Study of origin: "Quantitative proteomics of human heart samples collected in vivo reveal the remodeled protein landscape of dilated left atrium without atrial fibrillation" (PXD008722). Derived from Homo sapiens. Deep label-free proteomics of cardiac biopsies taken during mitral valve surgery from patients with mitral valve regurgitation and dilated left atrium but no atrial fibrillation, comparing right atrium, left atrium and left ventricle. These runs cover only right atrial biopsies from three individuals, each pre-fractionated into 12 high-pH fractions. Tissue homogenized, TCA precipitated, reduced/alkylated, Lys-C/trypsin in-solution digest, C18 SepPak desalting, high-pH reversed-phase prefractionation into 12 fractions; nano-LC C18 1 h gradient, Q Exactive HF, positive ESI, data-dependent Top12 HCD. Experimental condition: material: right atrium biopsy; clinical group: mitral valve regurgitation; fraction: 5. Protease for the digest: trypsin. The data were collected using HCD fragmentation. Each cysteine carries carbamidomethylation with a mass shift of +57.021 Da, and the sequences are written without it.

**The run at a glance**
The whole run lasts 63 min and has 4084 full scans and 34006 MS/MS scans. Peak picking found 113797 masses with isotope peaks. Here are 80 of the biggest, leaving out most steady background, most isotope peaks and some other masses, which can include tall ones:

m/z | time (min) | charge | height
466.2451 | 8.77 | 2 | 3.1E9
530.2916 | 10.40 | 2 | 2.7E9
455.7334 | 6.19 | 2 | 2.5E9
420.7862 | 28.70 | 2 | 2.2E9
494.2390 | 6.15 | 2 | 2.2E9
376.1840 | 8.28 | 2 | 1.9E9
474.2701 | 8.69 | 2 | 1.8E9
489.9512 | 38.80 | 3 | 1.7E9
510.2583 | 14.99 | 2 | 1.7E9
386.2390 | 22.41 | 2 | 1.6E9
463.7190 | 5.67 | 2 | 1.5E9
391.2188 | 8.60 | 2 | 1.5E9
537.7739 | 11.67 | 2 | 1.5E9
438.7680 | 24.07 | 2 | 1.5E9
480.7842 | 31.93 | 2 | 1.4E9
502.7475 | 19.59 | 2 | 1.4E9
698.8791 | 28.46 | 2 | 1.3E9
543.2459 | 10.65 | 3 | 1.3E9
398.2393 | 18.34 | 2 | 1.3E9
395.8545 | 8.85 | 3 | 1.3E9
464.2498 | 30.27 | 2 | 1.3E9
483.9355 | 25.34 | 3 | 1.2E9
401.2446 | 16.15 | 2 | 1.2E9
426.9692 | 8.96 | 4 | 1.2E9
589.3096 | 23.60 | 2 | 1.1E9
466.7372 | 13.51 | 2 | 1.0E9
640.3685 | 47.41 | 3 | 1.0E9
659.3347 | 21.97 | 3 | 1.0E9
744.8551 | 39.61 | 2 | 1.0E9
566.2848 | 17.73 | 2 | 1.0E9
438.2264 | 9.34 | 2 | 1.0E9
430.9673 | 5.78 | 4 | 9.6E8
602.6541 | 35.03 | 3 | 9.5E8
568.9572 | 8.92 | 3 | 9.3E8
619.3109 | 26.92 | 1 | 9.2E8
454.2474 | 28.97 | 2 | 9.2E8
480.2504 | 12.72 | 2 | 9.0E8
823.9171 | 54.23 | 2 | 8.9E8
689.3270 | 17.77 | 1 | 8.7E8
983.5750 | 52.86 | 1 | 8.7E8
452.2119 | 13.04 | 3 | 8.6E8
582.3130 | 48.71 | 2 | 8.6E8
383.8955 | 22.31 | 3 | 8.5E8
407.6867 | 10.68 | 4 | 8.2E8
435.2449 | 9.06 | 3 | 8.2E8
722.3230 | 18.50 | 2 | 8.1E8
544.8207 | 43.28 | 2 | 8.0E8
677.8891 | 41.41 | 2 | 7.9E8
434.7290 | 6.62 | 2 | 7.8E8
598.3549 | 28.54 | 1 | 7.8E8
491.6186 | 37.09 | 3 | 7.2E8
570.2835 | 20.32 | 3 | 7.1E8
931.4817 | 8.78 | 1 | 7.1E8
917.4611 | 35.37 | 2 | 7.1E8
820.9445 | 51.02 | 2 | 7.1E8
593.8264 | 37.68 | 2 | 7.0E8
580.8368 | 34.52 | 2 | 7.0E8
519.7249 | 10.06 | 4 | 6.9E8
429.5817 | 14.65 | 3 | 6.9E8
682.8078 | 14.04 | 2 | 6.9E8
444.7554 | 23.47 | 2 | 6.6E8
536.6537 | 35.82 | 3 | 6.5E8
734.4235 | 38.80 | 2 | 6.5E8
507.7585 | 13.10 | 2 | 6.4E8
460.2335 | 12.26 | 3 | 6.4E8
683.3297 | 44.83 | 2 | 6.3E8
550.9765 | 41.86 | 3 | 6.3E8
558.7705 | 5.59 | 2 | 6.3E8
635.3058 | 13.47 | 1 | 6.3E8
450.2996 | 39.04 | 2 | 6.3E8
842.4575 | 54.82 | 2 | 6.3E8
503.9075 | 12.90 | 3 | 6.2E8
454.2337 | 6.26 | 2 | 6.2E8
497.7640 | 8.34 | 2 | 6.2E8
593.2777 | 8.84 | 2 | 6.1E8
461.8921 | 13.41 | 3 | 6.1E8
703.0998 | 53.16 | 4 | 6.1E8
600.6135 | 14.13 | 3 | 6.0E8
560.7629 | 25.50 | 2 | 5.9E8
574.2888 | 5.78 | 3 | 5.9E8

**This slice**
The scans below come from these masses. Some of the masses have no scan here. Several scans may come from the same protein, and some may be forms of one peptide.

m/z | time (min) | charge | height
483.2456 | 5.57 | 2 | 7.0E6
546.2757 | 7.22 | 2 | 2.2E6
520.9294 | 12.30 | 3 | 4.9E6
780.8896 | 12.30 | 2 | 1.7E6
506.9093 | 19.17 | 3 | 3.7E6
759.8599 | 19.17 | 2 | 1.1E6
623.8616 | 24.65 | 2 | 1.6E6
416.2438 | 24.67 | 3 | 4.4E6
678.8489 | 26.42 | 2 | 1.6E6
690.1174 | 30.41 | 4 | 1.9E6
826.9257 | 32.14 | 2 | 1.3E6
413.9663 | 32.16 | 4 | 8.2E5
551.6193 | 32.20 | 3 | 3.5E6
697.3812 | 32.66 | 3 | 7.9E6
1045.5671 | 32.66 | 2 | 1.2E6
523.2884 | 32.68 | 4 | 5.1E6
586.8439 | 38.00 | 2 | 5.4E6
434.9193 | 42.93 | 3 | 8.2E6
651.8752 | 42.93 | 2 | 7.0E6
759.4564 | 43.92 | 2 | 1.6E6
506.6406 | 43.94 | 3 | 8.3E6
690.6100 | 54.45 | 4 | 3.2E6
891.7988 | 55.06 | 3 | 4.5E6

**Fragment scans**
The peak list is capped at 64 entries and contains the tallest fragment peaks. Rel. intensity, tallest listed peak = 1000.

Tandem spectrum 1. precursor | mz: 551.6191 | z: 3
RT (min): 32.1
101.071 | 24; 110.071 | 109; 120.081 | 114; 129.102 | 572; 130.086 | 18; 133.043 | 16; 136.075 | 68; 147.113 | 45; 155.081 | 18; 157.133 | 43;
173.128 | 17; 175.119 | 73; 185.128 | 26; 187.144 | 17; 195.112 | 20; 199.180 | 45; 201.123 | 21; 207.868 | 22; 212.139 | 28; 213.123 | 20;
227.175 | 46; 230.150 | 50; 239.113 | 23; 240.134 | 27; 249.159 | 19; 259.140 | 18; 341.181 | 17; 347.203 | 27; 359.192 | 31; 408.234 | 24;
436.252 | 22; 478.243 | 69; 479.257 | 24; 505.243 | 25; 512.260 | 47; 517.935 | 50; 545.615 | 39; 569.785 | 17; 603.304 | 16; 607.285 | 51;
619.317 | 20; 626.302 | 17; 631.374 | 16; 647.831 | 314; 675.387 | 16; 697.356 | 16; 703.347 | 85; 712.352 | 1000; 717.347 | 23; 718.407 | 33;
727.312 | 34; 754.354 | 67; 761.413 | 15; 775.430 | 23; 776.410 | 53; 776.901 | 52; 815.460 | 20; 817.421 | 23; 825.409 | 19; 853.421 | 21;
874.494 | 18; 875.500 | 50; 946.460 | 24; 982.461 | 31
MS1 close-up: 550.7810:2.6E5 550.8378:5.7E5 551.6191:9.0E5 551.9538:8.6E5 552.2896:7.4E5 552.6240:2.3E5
Assignment: TKEGVREVFEMATR
Assignment confidence: confident
From: Rho-related GTP-binding protein RhoC (RHOC, P08134)
Peak assignments:
F immonium 120.081
y1 175.119
b2-H2O 212.139
b2-NH3 213.123
b2 230.150
y2-NH3 259.140
b3-H2O 341.181
y3 347.203
b3 359.192
y4 478.243
y13+++ 517.935
prec-H2O+++ 545.615
y9++ 569.785
y5 607.285
y10++ 619.317
y11++ 647.831
y12-H2O++ 703.347
y12++ 712.352
y6 754.354
y7 853.421
y8 982.461

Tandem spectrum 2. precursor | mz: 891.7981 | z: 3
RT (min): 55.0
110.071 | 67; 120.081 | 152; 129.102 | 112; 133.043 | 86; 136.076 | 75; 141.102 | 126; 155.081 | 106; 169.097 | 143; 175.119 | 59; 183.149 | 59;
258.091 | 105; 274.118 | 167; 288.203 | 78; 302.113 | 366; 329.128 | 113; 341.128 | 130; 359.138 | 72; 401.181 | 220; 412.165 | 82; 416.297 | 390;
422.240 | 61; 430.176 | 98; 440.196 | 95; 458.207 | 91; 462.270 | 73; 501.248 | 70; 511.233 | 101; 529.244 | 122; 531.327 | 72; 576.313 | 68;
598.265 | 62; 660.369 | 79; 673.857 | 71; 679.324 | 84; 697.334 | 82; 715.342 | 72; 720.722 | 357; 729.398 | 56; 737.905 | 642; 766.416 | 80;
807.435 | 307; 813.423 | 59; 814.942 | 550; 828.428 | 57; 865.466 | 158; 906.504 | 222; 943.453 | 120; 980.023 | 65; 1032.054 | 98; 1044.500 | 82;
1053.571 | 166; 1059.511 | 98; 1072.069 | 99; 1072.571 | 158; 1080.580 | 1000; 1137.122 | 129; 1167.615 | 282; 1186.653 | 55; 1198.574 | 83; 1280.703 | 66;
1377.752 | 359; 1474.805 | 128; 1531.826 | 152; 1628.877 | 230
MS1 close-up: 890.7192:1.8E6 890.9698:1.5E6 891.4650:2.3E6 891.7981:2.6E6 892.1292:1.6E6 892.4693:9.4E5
Assignment: unidentified

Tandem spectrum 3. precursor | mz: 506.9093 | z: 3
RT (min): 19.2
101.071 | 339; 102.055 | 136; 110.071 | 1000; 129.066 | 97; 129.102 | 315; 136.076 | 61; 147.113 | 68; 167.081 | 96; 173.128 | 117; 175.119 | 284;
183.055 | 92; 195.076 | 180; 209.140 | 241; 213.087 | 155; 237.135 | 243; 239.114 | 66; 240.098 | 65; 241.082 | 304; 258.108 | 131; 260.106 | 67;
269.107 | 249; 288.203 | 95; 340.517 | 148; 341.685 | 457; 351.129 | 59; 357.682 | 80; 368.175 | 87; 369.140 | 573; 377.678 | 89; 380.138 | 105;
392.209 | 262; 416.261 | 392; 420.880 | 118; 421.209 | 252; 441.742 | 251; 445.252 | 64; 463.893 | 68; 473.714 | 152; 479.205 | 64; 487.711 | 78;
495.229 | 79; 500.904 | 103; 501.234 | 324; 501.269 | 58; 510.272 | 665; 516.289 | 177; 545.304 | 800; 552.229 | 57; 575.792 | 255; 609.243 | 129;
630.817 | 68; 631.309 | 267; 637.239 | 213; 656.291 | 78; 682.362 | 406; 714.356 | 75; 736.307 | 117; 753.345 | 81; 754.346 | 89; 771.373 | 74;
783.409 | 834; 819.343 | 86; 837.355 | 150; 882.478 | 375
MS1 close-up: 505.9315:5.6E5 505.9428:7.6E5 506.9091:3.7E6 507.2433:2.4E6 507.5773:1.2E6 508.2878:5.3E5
Assignment: [Gln->pyro-Glu]-QEQMHVTHEQIR
Assignment confidence: confident
From: Titin (TTN, Q8WZ42)
Peak assignments:
Q immonium 101.071
E immonium 102.055
H immonium 110.071
y1 175.119
int(HV-CO) 209.140
a2 213.087
int(HV) 237.135
int(TH) 239.114
int(EQ-H2O) 240.098
b2 241.082
int(EQ) 258.108
int(QM) 260.106
int(MH) 269.107
y2 288.203
y5++ 341.685
b3-H2O 351.129
int(MHV) 368.175
b3 369.140
y6++ 392.209
y3 416.261
y7++ 441.742
b8++ 487.711
prec-H2O+++ 500.904
prec-NH3+++ 501.234
y8-H2O++ 501.269
y8++ 510.272
y4 545.304
b9++ 552.229
y9++ 575.792
a5 609.243
y10-H2O++ 630.817
y10-NH3++ 631.309
b5 637.239
y5 682.362
b6 736.307
y6 783.409
b7-H2O 819.343
b7 837.355
y7 882.478

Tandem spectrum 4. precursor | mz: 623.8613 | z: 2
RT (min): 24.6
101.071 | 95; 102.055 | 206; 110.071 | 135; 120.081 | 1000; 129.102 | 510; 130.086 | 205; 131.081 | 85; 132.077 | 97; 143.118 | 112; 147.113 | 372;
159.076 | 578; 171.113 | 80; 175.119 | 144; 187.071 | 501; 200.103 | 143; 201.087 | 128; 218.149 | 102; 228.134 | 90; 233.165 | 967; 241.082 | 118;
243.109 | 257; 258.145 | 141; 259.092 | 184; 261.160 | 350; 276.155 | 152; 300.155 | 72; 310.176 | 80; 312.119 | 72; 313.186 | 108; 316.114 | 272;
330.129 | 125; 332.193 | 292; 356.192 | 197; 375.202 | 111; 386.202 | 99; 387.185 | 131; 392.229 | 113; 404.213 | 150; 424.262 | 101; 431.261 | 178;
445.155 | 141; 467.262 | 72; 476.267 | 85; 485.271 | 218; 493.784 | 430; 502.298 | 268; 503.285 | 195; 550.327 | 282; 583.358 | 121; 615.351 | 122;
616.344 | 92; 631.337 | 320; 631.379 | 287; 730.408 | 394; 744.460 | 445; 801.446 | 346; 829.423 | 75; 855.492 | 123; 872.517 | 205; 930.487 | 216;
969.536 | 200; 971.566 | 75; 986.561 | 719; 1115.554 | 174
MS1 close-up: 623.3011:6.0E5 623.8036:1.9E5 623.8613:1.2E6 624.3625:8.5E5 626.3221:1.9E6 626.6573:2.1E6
Assignment: FLNQIKVQEK
Assignment confidence: confident
From: Small ribosomal subunit protein mS29 (DAP3, P51398)
Peak assignments:
Q immonium 101.071
E immonium 102.055
F immonium 120.081
y1-H2O 129.102
y1-NH3 130.086
y1 147.113
int(LN) 228.134
a2 233.165
int(NQ) 243.109
y2-H2O 258.145
b2 261.160
y2 276.155
int(LNQ) 356.192
b3 375.202
y3-H2O 386.202
y3-NH3 387.185
y3 404.213
y4-H2O 485.271
y8++ 493.784
y4 503.285
y9++ 550.327
prec-NH3++ 615.351
b5 616.344
y5 631.379
y6 744.460
y7-NH3 855.492
y7 872.517
y8-NH3 969.536
b8 971.566
y8 986.561

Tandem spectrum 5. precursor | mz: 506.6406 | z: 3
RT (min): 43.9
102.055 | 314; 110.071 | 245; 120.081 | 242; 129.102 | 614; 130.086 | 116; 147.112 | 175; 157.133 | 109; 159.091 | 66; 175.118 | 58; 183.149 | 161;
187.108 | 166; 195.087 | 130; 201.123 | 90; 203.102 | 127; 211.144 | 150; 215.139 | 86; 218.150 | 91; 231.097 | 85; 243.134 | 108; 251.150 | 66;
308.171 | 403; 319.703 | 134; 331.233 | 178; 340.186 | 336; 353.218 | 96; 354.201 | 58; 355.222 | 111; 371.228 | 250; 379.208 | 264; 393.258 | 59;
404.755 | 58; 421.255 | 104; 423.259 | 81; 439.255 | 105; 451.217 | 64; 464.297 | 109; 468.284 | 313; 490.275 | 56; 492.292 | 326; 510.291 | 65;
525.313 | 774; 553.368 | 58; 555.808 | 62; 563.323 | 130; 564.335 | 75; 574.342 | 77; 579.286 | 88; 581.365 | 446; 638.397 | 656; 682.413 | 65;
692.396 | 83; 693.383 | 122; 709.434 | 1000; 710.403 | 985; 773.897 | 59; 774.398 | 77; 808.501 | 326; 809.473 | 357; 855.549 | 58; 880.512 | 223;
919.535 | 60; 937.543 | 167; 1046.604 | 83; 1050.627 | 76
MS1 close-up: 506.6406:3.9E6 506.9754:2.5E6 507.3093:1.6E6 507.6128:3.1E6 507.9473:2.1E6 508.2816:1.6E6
Assignment: KIEPLEVALGHLAK
Assignment confidence: confident
From: Titin (TTN, Q8WZ42)
Peak assignments:
E immonium 102.055
H immonium 110.071
y1-H2O 129.102
y1-NH3 130.086
y1 147.112
int(PL-CO) 183.149
int(GH) 195.087
y2-NH3 201.123
int(PL) 211.144
int(IE-CO) 215.139
y2 218.150
int(IE) 243.134
int(HL) 251.150
int(LGH) 308.171
y6++ 319.703
y3 331.233
int(IEP) 340.186
b3-H2O 353.218
b3-NH3 354.201
y7++ 355.222
b3 371.228
int(ALGH) 379.208
y8++ 404.755
int(LGHL) 421.255
int(PLEV) 439.255
b4 468.284
int(PLEVA) 510.291
y5 525.313
a5 553.368
b5-NH3 564.335
y11++ 574.342
b5 581.365
y6 638.397
a6 682.413
b6-H2O 692.396
b6-NH3 693.383
y7 709.434
b6 710.403
y8 808.501
b7 809.473
b8 880.512
y9-H2O 919.535
y9 937.543
b10 1050.627

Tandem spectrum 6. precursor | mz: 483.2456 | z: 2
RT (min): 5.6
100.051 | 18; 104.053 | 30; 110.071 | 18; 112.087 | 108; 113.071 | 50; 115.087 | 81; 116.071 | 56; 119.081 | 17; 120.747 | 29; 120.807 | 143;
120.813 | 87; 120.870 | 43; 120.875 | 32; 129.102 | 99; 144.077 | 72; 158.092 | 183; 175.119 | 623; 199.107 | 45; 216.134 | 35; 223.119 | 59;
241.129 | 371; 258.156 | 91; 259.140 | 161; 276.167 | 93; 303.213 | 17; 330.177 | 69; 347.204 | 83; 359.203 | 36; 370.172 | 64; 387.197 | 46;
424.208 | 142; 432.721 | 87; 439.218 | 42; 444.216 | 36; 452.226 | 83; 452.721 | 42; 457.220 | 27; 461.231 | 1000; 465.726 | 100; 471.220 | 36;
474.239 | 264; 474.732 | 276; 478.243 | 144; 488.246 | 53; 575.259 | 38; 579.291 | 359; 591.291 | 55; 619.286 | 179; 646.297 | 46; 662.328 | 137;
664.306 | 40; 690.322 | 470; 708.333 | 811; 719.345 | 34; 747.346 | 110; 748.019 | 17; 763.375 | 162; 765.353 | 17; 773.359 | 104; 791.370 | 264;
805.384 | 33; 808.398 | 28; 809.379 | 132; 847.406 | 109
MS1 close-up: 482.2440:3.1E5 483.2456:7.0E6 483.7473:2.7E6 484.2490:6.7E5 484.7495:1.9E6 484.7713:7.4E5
Assignment: TRETMATR
Assignment confidence: confident
From: Titin (TTN, Q8WZ42)
Peak assignments:
M immonium 104.053
R-NH3 immonium 112.087
y1-NH3 158.092
y1 175.119
b2-NH3 241.129
b2 258.156
y2-NH3 259.140
y2 276.167
y3-NH3 330.177
y3 347.204
a3 359.203
b3-NH3 370.172
b3 387.197
y7-NH3++ 424.208
y7++ 432.721
b4-NH3 471.220
prec-H2O++ 474.239
prec-NH3++ 474.732
y4 478.243
b4 488.246
y5 579.291
a5 591.291
b5 619.286
a6 662.328
b6 690.322
y6 708.333
a7 763.375
b7-H2O 773.359
b7 791.370
y7-NH3 847.406

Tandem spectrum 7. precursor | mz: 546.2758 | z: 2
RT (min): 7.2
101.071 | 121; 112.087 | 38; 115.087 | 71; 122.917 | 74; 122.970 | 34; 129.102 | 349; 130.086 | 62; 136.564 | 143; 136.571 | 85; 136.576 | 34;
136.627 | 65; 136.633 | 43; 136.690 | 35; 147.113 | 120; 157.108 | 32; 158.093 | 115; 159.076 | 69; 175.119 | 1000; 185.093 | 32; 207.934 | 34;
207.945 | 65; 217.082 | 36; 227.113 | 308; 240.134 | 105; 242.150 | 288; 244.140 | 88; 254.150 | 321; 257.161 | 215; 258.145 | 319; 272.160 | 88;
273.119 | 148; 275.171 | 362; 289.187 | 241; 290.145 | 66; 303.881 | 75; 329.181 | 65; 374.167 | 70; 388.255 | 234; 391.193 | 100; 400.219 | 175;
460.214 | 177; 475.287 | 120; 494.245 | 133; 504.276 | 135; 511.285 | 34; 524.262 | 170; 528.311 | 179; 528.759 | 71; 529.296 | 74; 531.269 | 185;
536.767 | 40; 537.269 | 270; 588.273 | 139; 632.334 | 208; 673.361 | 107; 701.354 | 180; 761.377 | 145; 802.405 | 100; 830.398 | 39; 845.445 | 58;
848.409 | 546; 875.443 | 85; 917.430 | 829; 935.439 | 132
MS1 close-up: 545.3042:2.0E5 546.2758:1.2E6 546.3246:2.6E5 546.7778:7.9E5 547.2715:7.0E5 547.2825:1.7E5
Assignment: SRSEQLTDR
Assignment confidence: confident
From: Glycerol-3-phosphate dehydrogenase, mitochondrial (GPD2, P43304)
Peak assignments:
Q immonium 101.071
R-NH3 immonium 112.087
y1-H2O 157.108
y1-NH3 158.093
y1 175.119
int(SE) 217.082
b2-NH3 227.113
int(QL) 242.150
b2 244.140
y2-NH3 273.119
y2 290.145
y3-NH3 374.167
y3 391.193
b4 460.214
y8-NH3++ 494.245
y4 504.276
prec-H2O++ 537.269
b5 588.273
y5 632.334
a6 673.361
b6 701.354
y6 761.377
b7 802.405
y7-H2O 830.398
y7 848.409
b8 917.430

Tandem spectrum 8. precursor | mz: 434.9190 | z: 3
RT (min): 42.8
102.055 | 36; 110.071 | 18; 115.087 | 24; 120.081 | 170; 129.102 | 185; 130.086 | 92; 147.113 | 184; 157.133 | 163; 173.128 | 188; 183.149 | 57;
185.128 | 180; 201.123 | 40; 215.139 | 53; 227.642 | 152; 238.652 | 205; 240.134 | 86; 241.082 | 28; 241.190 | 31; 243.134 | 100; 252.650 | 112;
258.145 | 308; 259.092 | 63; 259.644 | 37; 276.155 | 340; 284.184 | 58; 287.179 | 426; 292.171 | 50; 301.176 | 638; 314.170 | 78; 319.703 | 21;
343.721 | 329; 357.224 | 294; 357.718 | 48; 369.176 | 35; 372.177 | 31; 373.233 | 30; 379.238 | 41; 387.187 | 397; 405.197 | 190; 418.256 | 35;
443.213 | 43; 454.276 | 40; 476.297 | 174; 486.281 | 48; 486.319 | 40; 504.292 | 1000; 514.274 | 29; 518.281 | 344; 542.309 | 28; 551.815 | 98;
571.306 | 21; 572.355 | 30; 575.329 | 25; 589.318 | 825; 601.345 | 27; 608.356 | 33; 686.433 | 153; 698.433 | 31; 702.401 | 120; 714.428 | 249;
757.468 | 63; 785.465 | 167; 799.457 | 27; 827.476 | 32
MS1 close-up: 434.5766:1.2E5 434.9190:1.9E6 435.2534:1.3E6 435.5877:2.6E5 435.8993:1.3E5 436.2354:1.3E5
Assignment: SLRFPLALEEK
Assignment confidence: confident
From: Titin (TTN, Q8WZ42)
Peak assignments:
E immonium 102.055
F immonium 120.081
y1-H2O 129.102
y1-NH3 130.086
y1 147.113
int(LA-CO) 157.133
a2 173.128
int(LA) 185.128
b2 201.123
int(LE-CO) 215.139
int(EE-H2O) 241.082
int(LE) 243.134
b4++ 252.650
y2-H2O 258.145
int(EE) 259.092
y4++ 259.644
y2 276.155
b5-H2O++ 292.171
b5++ 301.176
int(ALE) 314.170
b3 357.224
b6++ 357.718
int(LEE) 372.177
y3-H2O 387.187
y3 405.197
int(ALEE) 443.213
a4 476.297
b4-H2O 486.281
b4 504.292
y4 518.281
y9++ 551.815
y5-H2O 571.306
y5 589.318
b5 601.345
y10++ 608.356
a6 686.433
y6 702.401
b6 714.428
a7 757.468
b7 785.465
y7 799.457

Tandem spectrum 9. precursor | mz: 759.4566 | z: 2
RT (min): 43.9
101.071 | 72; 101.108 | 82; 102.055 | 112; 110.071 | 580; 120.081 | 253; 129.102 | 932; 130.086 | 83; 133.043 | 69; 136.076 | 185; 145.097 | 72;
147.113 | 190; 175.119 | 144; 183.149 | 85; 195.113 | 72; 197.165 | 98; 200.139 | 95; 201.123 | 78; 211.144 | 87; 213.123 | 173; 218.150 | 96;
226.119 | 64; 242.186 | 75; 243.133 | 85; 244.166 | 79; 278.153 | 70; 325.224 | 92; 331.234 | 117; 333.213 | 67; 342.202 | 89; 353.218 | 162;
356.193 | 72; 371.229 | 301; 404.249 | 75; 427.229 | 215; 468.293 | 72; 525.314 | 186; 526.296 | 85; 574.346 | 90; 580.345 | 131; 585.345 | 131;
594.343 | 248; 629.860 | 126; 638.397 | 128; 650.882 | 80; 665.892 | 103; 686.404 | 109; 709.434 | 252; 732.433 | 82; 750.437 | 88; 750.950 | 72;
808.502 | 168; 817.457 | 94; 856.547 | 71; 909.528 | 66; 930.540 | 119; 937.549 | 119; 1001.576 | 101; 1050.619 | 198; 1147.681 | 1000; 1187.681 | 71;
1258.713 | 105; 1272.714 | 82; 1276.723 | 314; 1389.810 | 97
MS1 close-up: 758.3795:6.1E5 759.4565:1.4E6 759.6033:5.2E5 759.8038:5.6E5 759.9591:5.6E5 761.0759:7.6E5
The same neutral mass as scan 5, at another charge and at about the same time. Shared peaks include that scan's y2, y3, y5, y6, y7, y8, y9 and y11++.
Assignment: KIEPLEVALGHLAK
Assignment confidence: confident
From: Titin (TTN, Q8WZ42)
Peak assignments:
a1 101.108
E immonium 102.055
H immonium 110.071
y1-H2O 129.102
y1-NH3 130.086
y1 147.113
int(PL-CO) 183.149
y2-H2O 200.139
y2-NH3 201.123
int(PL) 211.144
y2 218.150
b2 242.186
int(IE) 243.133
y3 331.234
int(LEV) 342.202
b3-H2O 353.218
b3 371.229
y4 468.293
y5 525.314
y11++ 574.346
b11++ 594.343
y12-H2O++ 629.860
y6 638.397
b12++ 650.882
b13++ 686.404
y7 709.434
y8 808.502
y9 937.549
b10 1050.619
y11 1147.681
b11 1187.681
y12-H2O 1258.713
y12 1276.723
y13 1389.810

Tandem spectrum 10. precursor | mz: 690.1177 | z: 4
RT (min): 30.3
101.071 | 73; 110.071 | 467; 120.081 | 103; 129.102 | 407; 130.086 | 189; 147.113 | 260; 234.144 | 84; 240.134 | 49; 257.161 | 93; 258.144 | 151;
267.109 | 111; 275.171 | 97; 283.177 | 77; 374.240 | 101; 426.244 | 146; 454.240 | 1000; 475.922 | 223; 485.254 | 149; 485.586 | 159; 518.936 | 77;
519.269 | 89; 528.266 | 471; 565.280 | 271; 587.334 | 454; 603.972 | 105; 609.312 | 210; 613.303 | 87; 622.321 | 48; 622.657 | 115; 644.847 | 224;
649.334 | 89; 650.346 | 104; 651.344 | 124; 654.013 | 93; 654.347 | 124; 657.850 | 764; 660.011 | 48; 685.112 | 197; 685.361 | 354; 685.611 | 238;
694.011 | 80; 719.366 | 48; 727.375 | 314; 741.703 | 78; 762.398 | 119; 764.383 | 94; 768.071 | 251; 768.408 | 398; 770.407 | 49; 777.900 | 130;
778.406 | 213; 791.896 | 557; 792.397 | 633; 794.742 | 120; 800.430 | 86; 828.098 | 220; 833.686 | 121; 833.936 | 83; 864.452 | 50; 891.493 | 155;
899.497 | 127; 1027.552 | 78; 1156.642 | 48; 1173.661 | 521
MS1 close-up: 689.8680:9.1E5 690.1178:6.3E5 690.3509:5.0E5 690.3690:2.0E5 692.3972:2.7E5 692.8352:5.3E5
Assignment: RAPEPRPEFHVHEPGKLQFEVQK selected as M+2
Assignment confidence: confident
From: Titin (TTN, Q8WZ42)
Peak assignments:
Q immonium 101.071
H immonium 110.071
F immonium 120.081
y1-H2O 129.102
y1-NH3 130.086
y1 147.113
y2-H2O 257.161
y2-NH3 258.144
int(HE) 267.109
y2 275.171
int(PGK) 283.177
y3 374.240
a4 426.244
b4 454.240
b12+++ 485.254
b12+++ M+1 485.586
b13+++ 528.266
y10++ 587.334
b10++ 609.312
b16+++ 622.321
b16+++ M+1 622.657
y5 650.346
y16+++ 651.344
b17+++ 660.011
prec-H2O++++ 685.112
prec-NH3++++ 685.361
prec-NH3++++ M+1 685.611
b12++ 727.375
int(PRPEFH) 764.383
y19+++ 768.071
y19+++ M+1 768.408
y6 778.406
b13++ 791.896
b13++ M+1 792.397
b20+++ 794.742
y7 891.493
y10-NH3 1156.642
y10 1173.661

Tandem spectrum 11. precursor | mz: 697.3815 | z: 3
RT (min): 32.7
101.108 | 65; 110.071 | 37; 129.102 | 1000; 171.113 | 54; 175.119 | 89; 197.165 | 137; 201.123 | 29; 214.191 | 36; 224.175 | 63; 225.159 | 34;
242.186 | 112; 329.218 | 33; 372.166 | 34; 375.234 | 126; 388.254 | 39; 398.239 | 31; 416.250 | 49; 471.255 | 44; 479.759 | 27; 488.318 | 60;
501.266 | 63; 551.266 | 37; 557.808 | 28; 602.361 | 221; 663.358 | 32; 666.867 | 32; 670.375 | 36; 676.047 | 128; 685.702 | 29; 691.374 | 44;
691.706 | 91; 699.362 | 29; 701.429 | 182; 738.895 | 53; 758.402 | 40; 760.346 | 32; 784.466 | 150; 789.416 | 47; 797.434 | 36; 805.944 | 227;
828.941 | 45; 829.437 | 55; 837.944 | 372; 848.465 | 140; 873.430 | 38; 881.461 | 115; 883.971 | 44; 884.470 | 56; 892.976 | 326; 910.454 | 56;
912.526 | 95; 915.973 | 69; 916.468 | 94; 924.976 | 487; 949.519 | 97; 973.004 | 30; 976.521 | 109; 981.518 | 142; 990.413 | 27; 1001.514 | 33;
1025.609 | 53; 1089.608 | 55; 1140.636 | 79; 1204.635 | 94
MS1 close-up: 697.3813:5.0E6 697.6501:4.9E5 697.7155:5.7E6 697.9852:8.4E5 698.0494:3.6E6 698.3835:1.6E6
Assignment: KISSPTGSKDLQM[Oxidation]VNISLR
Assignment confidence: confident
From: Prohibitin-2 (PHB2, Q99623)
Peak assignments:
a1 101.108
y1 175.119
int(IS) 201.123
a2 214.191
b2-H2O 224.175
b2-NH3 225.159
b2 242.186
b3 329.218
y3 375.234
a4 388.254
b4-H2O 398.239
b4 416.250
int(PTGSK) 471.255
y8-H2O++ 479.759
y4 488.318
b10++ 501.266
b11++ 557.808
y5 602.361
y11++ 666.867
prec-CH4SO+++ 676.047
prec-H2O+++ 691.374
prec-NH3+++ 691.706
y6 701.429
y13++ 738.895
b8 758.402
y7-CH4SO 784.466
y14++ 789.416
y15-CH4SO++ 805.944
y15-H2O++ 828.941
y15-NH3++ 829.437
y15++ 837.944
y7 848.465
y16++ 881.461
y17-CH4SO++ 892.976
y8-CH4SO 912.526
y17-H2O++ 915.973
y17-NH3++ 916.468
y17++ 924.976
y18-CH4SO++ 949.519
y18-NH3++ 973.004
y8 976.521
y18++ 981.518
y9-CH4SO 1025.609
y9 1089.608
y10-CH4SO 1140.636
y10 1204.635

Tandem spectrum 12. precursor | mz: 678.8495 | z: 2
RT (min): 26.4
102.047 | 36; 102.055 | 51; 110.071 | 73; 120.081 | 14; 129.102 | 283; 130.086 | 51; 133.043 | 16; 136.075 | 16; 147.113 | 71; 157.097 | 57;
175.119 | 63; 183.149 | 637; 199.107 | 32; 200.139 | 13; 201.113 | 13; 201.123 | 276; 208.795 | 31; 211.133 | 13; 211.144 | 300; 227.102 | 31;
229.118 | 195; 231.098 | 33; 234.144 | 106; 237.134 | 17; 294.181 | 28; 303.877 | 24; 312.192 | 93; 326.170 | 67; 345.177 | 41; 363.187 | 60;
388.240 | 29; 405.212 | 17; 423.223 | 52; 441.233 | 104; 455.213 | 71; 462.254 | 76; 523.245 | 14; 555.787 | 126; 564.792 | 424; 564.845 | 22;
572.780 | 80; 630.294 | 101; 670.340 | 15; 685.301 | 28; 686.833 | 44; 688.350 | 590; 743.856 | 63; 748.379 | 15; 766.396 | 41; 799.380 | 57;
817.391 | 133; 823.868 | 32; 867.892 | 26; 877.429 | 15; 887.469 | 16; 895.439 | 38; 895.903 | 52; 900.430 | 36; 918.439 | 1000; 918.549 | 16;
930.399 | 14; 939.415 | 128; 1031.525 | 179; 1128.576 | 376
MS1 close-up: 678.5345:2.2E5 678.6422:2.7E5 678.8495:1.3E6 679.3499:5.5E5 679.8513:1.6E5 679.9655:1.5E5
Assignment: VEPITEPEVESK
Assignment confidence: confident
From: Titin (TTN, Q8WZ42)
Peak assignments:
E immonium 102.055
y1-H2O 129.102
y1-NH3 130.086
y1 147.113
int(PI-CO) 183.149
int(EP-CO) 199.107
a2 201.123
int(PI) 211.144
int(EP) 227.102
b2 229.118
int(TE) 231.098
y2 234.144
int(PIT-H2O) 294.181
int(PIT) 312.192
b3 326.170
y3-H2O 345.177
y3 363.187
int(EPIT) 441.233
int(EPEV) 455.213
y4 462.254
y10-H2O++ 555.787
y10++ 564.792
prec-NH3++ 670.340
y6 688.350
b7-H2O 748.379
b7 766.396
y7-H2O 799.380
y7 817.391
b8-H2O 877.429
b8 895.439
y8-H2O 900.430
y8 918.439
y9 1031.525
y10 1128.576

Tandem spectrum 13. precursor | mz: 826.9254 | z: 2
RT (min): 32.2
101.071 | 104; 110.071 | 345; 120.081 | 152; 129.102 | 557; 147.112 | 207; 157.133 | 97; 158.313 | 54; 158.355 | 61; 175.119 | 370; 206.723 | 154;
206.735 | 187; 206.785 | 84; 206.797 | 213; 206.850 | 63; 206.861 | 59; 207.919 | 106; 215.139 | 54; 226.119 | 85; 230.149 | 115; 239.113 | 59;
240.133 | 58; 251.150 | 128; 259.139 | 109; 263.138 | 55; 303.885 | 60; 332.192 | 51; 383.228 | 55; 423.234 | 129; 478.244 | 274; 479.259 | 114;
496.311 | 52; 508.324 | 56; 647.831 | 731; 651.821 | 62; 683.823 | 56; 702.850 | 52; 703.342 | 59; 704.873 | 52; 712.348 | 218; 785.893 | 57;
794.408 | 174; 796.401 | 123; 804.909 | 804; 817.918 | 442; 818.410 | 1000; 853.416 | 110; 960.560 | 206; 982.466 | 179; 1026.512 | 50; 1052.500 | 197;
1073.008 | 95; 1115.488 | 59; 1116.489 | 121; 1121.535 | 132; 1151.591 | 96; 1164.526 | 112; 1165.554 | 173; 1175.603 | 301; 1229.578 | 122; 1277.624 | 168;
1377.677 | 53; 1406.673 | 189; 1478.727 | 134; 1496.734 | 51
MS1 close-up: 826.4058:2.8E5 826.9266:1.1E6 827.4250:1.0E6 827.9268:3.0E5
The same neutral mass as scan 1, at another charge and at about the same time. The peaks in common include that scan's b2, y1, y4, y7, y8, y11++ and y12++.
Assignment: TKEGVREVFEMATR
Assignment confidence: confident
From: Rho-related GTP-binding protein RhoC (RHOC, P08134)
Peak assignments:
F immonium 120.081
y1 175.119
b2 230.149
y2-NH3 259.139
y4 478.244
y11++ 647.831
y12-H2O++ 703.342
y12++ 712.348
prec-H2O++ 817.918
prec-NH3++ 818.410
y7 853.416
y8 982.466
y9-NH3 1121.535
b10 1175.603
y11-NH3 1277.624
b12 1377.677
y12-NH3 1406.673
b13 1478.727

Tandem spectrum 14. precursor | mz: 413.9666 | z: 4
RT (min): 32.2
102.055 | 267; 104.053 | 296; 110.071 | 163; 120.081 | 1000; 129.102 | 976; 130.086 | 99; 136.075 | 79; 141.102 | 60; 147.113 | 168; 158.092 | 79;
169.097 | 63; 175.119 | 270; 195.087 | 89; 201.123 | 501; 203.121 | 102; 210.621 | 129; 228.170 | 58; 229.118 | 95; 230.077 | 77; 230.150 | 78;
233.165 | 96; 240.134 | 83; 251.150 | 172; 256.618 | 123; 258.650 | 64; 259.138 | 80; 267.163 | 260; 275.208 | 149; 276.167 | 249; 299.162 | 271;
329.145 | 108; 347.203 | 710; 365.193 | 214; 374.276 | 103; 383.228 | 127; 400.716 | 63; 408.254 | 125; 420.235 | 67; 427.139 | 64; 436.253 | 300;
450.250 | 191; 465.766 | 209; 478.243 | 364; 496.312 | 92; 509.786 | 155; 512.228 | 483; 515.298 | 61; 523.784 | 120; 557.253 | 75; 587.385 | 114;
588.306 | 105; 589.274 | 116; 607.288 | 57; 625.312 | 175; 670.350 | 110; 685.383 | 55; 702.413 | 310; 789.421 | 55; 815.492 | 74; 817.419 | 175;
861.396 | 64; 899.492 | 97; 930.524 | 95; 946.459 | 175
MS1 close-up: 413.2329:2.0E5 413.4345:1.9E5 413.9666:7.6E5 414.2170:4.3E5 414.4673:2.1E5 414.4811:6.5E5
Same neutral mass as scan 13, at another charge and at about the same time. Shared peaks include that scan's b2, y1 and y4.
Assignment: TKEGVREVFEMATR
Assignment confidence: confident
From: Rho-related GTP-binding protein RhoC (RHOC, P08134)
Peak assignments:
E immonium 102.055
M immonium 104.053
F immonium 120.081
y1-NH3 158.092
y1 175.119
b2 230.150
y2-NH3 259.138
y2 276.167
y3 347.203
b7++ 400.716
b8++ 450.250
y4 478.243
b9++ 523.784
b10++ 588.306
y5-H2O 589.274
y5 607.288
b8 899.492
Apparently also in the isolation window: LHNM[Oxidation]IVDLDNVVKK [z=4] - y1 147.113, b2 251.150, y2 275.208, b3 365.193, y3 374.276, b4 512.228, y5 587.385, b5 625.312, y6 702.413, y7 815.492, y8 930.524

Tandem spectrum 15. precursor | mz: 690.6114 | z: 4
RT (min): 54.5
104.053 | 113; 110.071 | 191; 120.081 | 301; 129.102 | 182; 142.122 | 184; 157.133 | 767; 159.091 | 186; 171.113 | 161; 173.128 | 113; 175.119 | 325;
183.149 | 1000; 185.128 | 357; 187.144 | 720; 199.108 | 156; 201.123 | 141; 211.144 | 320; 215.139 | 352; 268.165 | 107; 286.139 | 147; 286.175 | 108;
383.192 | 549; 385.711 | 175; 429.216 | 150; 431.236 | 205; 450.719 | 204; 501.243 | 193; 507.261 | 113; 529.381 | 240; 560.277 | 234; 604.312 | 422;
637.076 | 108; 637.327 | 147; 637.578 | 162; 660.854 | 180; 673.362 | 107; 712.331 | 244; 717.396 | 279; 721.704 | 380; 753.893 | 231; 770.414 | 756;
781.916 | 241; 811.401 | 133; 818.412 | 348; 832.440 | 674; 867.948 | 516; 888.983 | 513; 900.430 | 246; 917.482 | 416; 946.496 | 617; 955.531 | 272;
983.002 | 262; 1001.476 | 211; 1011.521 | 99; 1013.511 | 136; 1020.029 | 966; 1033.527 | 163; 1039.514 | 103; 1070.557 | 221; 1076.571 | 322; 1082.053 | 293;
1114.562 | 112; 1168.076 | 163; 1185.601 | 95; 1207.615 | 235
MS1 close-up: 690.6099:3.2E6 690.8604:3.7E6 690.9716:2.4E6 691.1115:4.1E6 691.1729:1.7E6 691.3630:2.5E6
Assignment: LTPIGDPTMVVEWLHDGKPLEAANR
Assignment confidence: confident
From: Titin (TTN, Q8WZ42)
Peak assignments:
M immonium 104.053
H immonium 110.071
W immonium 159.091
int(IG) 171.113
y1 175.119
int(PI-CO) 183.149
a2 187.144
int(TP) 199.108
int(PI) 211.144
b2 215.139
int(PIG) 268.165
int(IGD) 286.139
int(PIGD) 383.192
y7++ 385.711
int(EWL) 429.216
y4 431.236
y5 560.277
y11++ 604.312
y23++++ 637.076
y23++++ M+1 637.327
y23++++ M+2 637.578
y12++ 660.854
y6 673.362
y19+++ 721.704
y13++ 753.893
y7 770.414
y14++ 818.412
y15++ 867.948
y16++ 917.482
y9 955.531
y17++ 983.002
y18++ 1033.527
y10 1070.557
y19++ 1082.053
y21++ 1168.076
y11 1207.615

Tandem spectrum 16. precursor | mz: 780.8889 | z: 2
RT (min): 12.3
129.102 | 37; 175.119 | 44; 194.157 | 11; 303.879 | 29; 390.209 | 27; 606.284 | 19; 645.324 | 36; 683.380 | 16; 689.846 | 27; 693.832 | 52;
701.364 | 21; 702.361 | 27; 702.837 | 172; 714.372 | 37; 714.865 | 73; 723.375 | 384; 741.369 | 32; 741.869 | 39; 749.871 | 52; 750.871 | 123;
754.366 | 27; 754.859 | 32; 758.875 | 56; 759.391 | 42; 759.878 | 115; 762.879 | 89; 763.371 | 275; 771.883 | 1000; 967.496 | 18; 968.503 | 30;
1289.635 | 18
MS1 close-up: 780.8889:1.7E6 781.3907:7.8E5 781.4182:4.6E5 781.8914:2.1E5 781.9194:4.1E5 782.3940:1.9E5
Assignment: DRGEVIRESENTR
Assignment confidence: probable
From: Titin (TTN, Q8WZ42)
Peak assignments:
y1 175.119
y3 390.209
y5 606.284
y11++ 645.324
b12++ 693.832
y12-H2O++ 714.372
y12-NH3++ 714.865
y12++ 723.375
prec-H2O++ 771.883
y11 1289.635

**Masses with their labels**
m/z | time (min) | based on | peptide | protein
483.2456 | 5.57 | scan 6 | TRETMATR | TTN
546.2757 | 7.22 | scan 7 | SRSEQLTDR | GPD2
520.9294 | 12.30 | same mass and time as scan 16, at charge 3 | DRGEVIRESENTR | TTN
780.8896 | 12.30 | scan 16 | DRGEVIRESENTR | TTN
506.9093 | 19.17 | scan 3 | [Gln->pyro-Glu]-QEQMHVTHEQIR | TTN
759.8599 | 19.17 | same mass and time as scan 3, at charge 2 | [Gln->pyro-Glu]-QEQMHVTHEQIR | TTN
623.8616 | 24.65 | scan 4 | FLNQIKVQEK | DAP3
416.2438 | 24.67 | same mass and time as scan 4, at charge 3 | FLNQIKVQEK | DAP3
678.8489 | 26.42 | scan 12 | VEPITEPEVESK | TTN
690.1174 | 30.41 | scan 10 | RAPEPRPEFHVHEPGKLQFEVQK selected as M+2 | TTN
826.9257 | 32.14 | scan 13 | TKEGVREVFEMATR | RHOC
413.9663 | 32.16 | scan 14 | TKEGVREVFEMATR | RHOC
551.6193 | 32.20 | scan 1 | TKEGVREVFEMATR | RHOC
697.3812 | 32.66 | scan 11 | KISSPTGSKDLQM[Oxidation]VNISLR | PHB2
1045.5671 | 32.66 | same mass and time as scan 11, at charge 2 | KISSPTGSKDLQM[Oxidation]VNISLR | PHB2
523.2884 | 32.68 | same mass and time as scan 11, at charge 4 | KISSPTGSKDLQM[Oxidation]VNISLR | PHB2
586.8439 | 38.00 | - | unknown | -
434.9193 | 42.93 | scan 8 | SLRFPLALEEK | TTN
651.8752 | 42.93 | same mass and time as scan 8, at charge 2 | SLRFPLALEEK | TTN
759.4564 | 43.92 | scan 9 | KIEPLEVALGHLAK | TTN
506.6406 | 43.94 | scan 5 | KIEPLEVALGHLAK | TTN
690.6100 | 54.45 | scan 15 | LTPIGDPTMVVEWLHDGKPLEAANR | TTN
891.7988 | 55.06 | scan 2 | unknown | -

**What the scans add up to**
- Scans 3, 5, 6, 8, 9, 10, 12, 15 and 16: 8 peptides of Titin (TTN, Q8WZ42). These scans cover residues 503-514, 675-682, 1726-1750, 1941-1963, 4010-4020, 4199-4210, 4388-4401 and 7514-7526 of its 34350 residues.